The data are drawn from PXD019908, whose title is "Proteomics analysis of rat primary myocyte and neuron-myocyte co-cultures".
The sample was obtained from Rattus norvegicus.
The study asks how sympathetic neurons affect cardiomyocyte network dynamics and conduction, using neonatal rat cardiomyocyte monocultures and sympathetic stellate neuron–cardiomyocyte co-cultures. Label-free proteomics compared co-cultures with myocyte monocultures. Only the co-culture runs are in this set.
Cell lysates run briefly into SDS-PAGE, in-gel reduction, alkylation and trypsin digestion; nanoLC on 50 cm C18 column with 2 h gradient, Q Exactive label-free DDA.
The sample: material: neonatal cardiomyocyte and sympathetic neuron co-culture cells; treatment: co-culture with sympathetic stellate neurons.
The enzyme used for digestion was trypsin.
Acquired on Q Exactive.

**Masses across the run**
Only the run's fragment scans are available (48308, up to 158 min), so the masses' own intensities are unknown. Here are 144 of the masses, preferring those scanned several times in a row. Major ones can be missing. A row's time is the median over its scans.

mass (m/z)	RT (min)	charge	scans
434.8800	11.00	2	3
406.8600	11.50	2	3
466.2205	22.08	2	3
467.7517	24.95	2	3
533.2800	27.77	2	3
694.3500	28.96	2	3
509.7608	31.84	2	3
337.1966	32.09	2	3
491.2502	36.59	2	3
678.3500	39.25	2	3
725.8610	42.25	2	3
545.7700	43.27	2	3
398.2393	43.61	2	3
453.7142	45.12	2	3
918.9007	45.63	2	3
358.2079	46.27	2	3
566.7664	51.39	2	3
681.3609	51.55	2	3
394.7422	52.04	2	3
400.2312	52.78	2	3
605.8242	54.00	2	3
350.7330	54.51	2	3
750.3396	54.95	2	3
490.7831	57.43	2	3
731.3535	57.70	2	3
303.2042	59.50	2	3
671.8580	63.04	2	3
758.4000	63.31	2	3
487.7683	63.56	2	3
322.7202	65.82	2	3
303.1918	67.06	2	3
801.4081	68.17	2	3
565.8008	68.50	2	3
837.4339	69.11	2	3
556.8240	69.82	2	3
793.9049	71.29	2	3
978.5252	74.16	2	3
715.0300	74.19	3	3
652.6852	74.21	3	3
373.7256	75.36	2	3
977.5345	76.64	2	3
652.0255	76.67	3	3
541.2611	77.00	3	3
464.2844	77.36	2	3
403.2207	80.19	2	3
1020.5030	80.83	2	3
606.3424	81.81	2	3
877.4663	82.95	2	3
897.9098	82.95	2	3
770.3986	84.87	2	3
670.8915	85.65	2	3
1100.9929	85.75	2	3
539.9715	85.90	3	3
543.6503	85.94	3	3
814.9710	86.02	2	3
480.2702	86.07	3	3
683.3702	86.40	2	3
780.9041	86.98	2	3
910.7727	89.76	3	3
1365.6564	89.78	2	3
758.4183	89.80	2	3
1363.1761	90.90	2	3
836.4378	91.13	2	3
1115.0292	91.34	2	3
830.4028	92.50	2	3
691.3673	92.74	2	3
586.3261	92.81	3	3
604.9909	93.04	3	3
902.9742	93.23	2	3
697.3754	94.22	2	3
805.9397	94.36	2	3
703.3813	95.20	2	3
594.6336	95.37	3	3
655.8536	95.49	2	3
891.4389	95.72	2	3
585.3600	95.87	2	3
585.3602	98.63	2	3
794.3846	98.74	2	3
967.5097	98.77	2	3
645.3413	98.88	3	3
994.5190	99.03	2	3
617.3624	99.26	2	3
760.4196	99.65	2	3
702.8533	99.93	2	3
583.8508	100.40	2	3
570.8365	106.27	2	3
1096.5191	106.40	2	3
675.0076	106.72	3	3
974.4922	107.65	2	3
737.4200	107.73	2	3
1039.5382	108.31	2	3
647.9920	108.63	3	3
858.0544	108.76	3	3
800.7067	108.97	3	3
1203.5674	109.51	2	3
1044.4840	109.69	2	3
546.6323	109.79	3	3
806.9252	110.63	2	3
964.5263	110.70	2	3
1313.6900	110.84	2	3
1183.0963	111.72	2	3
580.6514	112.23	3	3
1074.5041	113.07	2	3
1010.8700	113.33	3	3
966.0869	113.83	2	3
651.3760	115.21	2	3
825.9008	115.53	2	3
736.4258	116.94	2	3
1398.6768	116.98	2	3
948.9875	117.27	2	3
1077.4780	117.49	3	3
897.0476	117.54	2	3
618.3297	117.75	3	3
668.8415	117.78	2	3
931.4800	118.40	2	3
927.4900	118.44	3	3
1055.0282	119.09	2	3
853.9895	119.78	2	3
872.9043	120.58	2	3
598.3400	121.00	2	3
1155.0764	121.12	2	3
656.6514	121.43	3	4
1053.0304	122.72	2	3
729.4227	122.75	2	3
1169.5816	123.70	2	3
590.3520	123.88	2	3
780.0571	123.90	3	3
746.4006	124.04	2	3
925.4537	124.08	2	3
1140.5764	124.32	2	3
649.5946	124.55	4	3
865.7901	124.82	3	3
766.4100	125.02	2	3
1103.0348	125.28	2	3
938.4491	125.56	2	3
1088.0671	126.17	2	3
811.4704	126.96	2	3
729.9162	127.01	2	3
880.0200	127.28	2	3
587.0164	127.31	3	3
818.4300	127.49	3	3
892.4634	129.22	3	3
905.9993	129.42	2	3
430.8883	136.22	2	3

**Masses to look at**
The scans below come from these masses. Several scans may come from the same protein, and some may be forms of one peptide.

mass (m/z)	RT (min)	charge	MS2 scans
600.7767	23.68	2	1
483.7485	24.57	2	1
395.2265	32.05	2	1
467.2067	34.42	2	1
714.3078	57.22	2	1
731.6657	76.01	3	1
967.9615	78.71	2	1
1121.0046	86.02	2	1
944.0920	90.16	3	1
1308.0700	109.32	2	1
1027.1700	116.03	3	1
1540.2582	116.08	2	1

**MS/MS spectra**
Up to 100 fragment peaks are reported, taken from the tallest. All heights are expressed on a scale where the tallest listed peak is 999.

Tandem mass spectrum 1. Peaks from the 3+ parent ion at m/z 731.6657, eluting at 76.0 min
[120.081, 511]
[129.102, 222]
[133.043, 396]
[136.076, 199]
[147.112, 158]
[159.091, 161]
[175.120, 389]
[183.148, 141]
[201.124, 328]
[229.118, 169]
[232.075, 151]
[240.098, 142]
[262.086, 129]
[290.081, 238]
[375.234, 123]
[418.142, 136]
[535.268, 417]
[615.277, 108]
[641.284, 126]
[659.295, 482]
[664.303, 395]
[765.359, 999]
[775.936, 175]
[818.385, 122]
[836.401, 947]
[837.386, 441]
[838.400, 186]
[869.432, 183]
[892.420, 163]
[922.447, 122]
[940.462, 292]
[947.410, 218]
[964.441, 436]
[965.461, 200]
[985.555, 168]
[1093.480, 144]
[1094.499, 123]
Matches: {"FSWHTPLAC(+57.02)EQATEC(+57.02)TVR": "99%"}
Peak annotations:
120.081  imm F
133.043  imm C(cam)
159.091  imm W
175.120  y1
201.124  internal TV
232.075  internal AC(+57.02)
262.086  internal C(+57.02)T
290.081  internal C(+57.02)E
375.234  y3
418.142  internal C(+57.02)EQ
535.268  y4
615.277  b10^2+
641.284  b5-H2O
659.295  b5
664.303  y5
765.359  y6
818.385  y14^2+
836.401  y7
869.432  b7
922.447  b8-H2O
940.462  b8
947.410  y8-NH3
964.441  y8
1093.480  y9

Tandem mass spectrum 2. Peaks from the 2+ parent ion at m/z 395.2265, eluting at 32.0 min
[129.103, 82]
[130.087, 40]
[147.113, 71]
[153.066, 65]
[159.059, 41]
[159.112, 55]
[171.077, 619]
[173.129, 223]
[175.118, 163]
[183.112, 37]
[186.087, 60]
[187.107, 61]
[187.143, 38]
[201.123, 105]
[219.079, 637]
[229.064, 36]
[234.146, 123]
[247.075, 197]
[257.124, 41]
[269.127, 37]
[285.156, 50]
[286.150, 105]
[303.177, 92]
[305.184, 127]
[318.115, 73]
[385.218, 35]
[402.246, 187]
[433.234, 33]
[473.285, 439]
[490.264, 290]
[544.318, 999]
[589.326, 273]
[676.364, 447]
Matches: {"ISVGQASK": "99%"}
Peak annotations:
129.103  y1-H2O
130.087  y1-NH3
147.113  y1
173.129  a2
183.112  b2-H2O
201.123  b2
234.146  y2
257.124  internal GQA
285.156  internal VGQ
305.184  y3
433.234  y4
490.264  y5
589.326  y6
676.364  y7

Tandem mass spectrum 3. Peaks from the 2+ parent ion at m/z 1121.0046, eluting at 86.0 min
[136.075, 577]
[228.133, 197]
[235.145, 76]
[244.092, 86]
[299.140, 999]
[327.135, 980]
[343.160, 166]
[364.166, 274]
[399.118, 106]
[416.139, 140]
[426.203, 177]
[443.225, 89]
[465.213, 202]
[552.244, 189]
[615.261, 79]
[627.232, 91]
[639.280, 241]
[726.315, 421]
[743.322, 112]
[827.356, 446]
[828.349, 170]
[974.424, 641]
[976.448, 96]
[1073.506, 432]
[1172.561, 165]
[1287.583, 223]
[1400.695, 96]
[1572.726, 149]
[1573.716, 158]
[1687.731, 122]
Matches: {"YYVQDGDLDVVFTSSSTC(+57.02)GK": "99%"}
Peak annotations:
136.075  imm Y
228.133  internal VQ
244.092  internal QD
299.140  a2
327.135  b2
343.160  internal VQD
364.166  y3
416.139  internal QDGD
426.203  b3
465.213  y4
552.244  y5
639.280  y6
726.315  b6
827.356  y8
974.424  y9
1073.506  y10
1172.561  y11
1287.583  y12
1400.695  y13
1572.726  y15
1573.716  y15 M+1
1687.731  y16

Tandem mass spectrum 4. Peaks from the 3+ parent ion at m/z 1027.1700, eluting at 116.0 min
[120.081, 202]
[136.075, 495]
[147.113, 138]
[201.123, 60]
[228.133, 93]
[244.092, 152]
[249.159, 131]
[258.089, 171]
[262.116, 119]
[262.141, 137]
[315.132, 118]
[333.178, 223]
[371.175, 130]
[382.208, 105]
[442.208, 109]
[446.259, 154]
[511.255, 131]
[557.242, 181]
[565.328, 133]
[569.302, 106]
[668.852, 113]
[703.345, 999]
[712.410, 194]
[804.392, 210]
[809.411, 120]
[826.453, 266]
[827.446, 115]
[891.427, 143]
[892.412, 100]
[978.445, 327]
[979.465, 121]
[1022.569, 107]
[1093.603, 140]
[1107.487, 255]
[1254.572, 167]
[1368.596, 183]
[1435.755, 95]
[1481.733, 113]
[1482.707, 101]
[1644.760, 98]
Matches: {"VTGPPIFNPVANEVYLNFESSTPC(+57.02)LADK": "99%"}
Peak annotations:
120.081  imm F
136.075  imm Y
147.113  y1
201.123  b2
228.133  internal LN
244.092  internal NE
258.089  internal PC(+57.02)
262.116  internal FN
262.141  y2
315.132  internal ANE
333.178  y3
371.175  internal PC(+57.02)L
382.208  internal NPVA
446.259  y4
511.255  internal PVANE
557.242  internal PC(+57.02)LAD
565.328  b6
703.345  y6
712.410  b7
804.392  y7
809.411  b8-NH3
826.453  b8
891.427  y8
978.445  y9
1022.569  b10
1093.603  b11
1107.487  y10
1254.572  y11
1368.596  y12
1435.755  b14
1481.733  y27-H2O^2+
1644.760  y14

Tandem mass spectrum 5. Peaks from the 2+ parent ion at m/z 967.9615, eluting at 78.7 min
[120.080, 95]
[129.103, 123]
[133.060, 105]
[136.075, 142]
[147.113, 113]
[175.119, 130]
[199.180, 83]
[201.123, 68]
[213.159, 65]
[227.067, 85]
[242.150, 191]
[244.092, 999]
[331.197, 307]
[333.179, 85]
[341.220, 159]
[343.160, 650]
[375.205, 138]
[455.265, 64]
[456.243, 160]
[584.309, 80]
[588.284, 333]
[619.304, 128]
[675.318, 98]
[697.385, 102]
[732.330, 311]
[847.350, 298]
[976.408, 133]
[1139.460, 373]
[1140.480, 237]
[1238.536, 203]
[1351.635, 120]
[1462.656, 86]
Matches: {"DQVLQLVYEN(+0.98)GSPC(+57.02)PSK": "99%"}
Peak annotations:
129.103  y1-H2O
136.075  imm Y
147.113  y1
213.159  internal VL
227.067  b2-NH3
242.150  internal LQ
244.092  b2
331.197  y3
341.220  internal QVL
343.160  b3
456.243  b4
584.309  b5
588.284  y5
675.318  y6
697.385  b6
732.330  y7
847.350  y8
976.408  y9
1139.460  y10
1238.536  y11
1351.635  y12
1462.656  y13-NH3

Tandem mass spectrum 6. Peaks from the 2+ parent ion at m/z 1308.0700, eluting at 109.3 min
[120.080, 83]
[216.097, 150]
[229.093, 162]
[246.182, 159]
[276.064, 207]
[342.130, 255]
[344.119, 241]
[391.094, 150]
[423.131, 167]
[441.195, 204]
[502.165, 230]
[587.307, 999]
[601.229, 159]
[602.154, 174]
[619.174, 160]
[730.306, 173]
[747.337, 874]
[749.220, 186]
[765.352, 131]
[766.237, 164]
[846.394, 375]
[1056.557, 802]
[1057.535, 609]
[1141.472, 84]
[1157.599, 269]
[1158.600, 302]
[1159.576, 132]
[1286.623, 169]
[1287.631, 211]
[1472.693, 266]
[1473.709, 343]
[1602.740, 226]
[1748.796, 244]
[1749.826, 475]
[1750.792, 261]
Matches: {"NNDC(+57.02)DFVFEWETPIVC(+57.02)PDEVK via the M+2 peak": "99%"}
Peak annotations:
120.080  imm F
229.093  b2
246.182  y2
276.064  internal DC(+57.02)
342.130  internal PDE
344.119  b3
423.131  internal C(+57.02)DF
441.195  internal PDEV
587.307  y5
602.154  b5-NH3
619.174  b5
730.306  y6-NH3
747.337  y6
749.220  b6-NH3
766.237  b6
846.394  y7
1056.557  y9
1157.599  y10
1158.600  y10 M+1
1286.623  y11
1287.631  y11 M+1
1472.693  y12
1473.709  y12 M+1
1748.796  y14

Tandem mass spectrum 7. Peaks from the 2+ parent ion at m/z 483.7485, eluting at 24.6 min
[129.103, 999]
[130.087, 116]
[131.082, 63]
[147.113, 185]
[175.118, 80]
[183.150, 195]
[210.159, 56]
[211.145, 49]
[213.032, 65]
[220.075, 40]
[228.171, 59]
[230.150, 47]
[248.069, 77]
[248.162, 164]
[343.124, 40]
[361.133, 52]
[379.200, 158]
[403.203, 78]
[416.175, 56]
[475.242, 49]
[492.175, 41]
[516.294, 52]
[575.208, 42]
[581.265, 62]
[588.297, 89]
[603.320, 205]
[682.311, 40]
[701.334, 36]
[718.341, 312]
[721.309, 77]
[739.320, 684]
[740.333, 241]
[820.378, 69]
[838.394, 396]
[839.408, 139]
Matches: {"KVGTSDMTK": "99%"}
Peak annotations:
129.103  y1-H2O
130.087  y1-NH3
147.113  y1
210.159  b2-H2O
211.145  b2-NH3
228.171  b2
230.150  y2-H2O
248.162  y2
361.133  internal GTSD
379.200  y3
475.242  parent-NH3^2+
581.265  y5
588.297  b6
682.311  y6
701.334  b7-H2O
721.309  y7-H2O
739.320  y7
820.378  b8
838.394  y8

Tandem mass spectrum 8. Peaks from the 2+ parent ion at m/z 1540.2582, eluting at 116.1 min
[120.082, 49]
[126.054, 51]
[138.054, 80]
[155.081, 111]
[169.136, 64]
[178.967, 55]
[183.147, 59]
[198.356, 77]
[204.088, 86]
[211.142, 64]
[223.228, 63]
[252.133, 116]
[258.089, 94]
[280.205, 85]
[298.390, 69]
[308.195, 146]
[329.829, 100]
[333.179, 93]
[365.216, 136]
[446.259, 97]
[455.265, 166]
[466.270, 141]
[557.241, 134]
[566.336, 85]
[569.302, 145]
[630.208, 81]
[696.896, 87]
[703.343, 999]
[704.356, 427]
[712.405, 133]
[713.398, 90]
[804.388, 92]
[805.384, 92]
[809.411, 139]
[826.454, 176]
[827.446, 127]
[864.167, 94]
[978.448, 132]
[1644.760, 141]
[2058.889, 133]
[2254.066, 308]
The same neutral mass as scan 4, at another charge and at about the same time. Recurring here: that scan's b7, b8, y3, y4, y6, y7, y9 and y14.
Matches: {"VTGPPIFNPVANEVYLNFESSTPC(+57.02)LADK": "90%"}
Peak annotations:
120.082  imm F
155.081  internal GP
183.147  internal PI-CO
211.142  internal PI
252.133  internal GPP
258.089  internal PC(+57.02)
308.195  internal PPI
333.179  y3
365.216  internal GPPI
446.259  y4
455.265  internal PPIF
557.241  internal PC(+57.02)LAD
703.343  y6
712.405  b7
804.388  y7
805.384  y7 M+1
809.411  b8-NH3
826.454  b8
978.448  y9
1644.760  y14
2254.066  y20

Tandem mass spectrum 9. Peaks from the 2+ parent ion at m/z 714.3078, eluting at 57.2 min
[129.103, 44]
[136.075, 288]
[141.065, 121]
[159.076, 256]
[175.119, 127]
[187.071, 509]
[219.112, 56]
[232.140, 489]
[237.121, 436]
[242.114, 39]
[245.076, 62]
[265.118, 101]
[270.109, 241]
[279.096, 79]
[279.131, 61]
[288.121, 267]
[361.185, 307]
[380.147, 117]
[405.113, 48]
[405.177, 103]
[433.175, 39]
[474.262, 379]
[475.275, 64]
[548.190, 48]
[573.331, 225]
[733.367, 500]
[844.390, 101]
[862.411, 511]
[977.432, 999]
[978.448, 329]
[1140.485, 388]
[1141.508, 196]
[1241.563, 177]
Matches: {"GETYDEC(+57.02)VLEGR": "99%"}
Peak annotations:
136.075  imm Y
159.076  a2
175.119  y1
187.071  b2
232.140  y2
237.121  internal TY-CO
245.076  internal DE
265.118  internal TY
270.109  b3-H2O
279.096  internal YD
288.121  b3
361.185  y3
380.147  internal TYD
433.175  b4-H2O
474.262  y4
548.190  b5-H2O
573.331  y5
733.367  y6
844.390  y7-H2O
862.411  y7
977.432  y8
1140.485  y9
1241.563  y10

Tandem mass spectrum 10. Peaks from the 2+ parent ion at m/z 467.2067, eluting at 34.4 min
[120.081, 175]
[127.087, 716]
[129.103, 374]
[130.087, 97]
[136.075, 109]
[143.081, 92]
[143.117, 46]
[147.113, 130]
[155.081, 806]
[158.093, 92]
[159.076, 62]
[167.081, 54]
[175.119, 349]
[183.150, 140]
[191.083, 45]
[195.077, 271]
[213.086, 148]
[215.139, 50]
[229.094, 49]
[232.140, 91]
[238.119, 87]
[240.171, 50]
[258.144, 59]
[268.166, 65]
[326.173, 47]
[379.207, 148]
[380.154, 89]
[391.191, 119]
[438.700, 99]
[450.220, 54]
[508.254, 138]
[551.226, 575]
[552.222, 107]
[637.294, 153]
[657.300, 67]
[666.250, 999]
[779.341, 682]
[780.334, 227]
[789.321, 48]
Matches: {"GPLDC(+57.02)SER": "99%"}
Peak annotations:
127.087  a2
155.081  b2
158.093  y1-NH3
175.119  y1
240.171  a3
268.166  b3
326.173  internal PLD
391.191  y3
438.700  y7^2+
551.226  y4
666.250  y5
779.341  y6

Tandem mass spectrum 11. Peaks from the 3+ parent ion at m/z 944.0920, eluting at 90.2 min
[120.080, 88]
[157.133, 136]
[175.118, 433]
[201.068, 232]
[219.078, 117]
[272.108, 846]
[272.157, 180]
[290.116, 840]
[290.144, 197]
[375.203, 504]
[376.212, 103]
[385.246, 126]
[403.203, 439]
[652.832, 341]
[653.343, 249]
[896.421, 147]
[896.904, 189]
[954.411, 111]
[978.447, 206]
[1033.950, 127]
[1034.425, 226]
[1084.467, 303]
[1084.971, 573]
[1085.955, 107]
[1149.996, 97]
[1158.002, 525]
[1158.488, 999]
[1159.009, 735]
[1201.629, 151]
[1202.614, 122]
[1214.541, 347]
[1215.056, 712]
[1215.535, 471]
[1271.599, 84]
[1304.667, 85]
Matches: {"MSAIIFTC(+57.02)DENEDIGRPEVFSEDR": "90%"}
Peak annotations:
120.080  imm F
175.118  y1
201.068  b2-H2O
219.078  b2
272.108  b3-H2O
290.116  b3
290.144  y2
375.203  a4
385.246  internal SAII
403.203  b4
652.832  y11^2+
896.421  y15^2+
978.447  y8
1033.950  y17^2+
1084.467  y18^2+
1084.971  y18^2+ M+1
1158.002  y19^2+
1214.541  y20^2+
1304.667  y11

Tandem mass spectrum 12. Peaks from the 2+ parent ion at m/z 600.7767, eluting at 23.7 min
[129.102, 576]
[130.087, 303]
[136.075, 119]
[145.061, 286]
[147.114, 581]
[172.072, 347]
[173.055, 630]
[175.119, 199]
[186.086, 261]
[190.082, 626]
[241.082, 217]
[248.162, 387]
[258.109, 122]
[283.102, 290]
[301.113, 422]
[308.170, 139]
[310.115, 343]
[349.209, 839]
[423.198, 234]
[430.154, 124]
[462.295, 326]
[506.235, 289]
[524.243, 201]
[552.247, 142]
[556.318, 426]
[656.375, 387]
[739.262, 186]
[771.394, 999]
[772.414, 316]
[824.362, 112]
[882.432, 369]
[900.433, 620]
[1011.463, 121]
Matches: {"DGQEN(+0.98)GHITTK": "99%"}
Peak annotations:
129.102  y1-H2O
130.087  y1-NH3
145.061  a2
147.114  y1
173.055  b2
186.086  internal GQ
248.162  y2
258.109  internal QE
283.102  b3-H2O
301.113  b3
308.170  internal GHI
310.115  internal N(+0.98)GH
349.209  y3
423.198  internal N(+0.98)GHI
430.154  b4
462.295  y4
506.235  y9-NH3^2+
656.375  y6
739.262  b7
771.394  y7
882.432  y8-H2O
900.433  y8
1011.463  y9-NH3

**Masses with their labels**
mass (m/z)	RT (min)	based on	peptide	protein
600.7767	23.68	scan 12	DGQEN(+0.98)GHITTK	Igf2r
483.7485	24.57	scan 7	KVGTSDMTK	Igf2r
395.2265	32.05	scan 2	ISVGQASK	Igf2r
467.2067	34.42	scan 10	GPLDC(+57.02)SER	Igf2r
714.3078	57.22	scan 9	GETYDEC(+57.02)VLEGR	Igf2r
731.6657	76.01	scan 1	FSWHTPLAC(+57.02)EQATEC(+57.02)TVR	Igf2r
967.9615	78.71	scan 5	DQVLQLVYEN(+0.98)GSPC(+57.02)PSK	Igf2r
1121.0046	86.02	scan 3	YYVQDGDLDVVFTSSSTC(+57.02)GK	Igf2r
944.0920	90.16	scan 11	MSAIIFTC(+57.02)DENEDIGRPEVFSEDR	Igf2r
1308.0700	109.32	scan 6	NNDC(+57.02)DFVFEWETPIVC(+57.02)PDEVK via the M+2 peak	Igf2r
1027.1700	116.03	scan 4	VTGPPIFNPVANEVYLNFESSTPC(+57.02)LADK	Igf2r
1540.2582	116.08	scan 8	VTGPPIFNPVANEVYLNFESSTPC(+57.02)LADK	Igf2r

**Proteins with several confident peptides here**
- Scans 1, 2, 3, 4, 5, 6, 7, 8, 9, 10, 11 and 12: 11 peptides of Cation-independent mannose-6-phosphate receptor (Igf2r, G3V824). These scans cover residues 1563-1570, 1576-1592, 1629-1646, 1718-1745, 1771-1791, 1902-1913, 1941-1964, 2026-2033, 2197-2225 and 2372-2382 of its 2481 residues.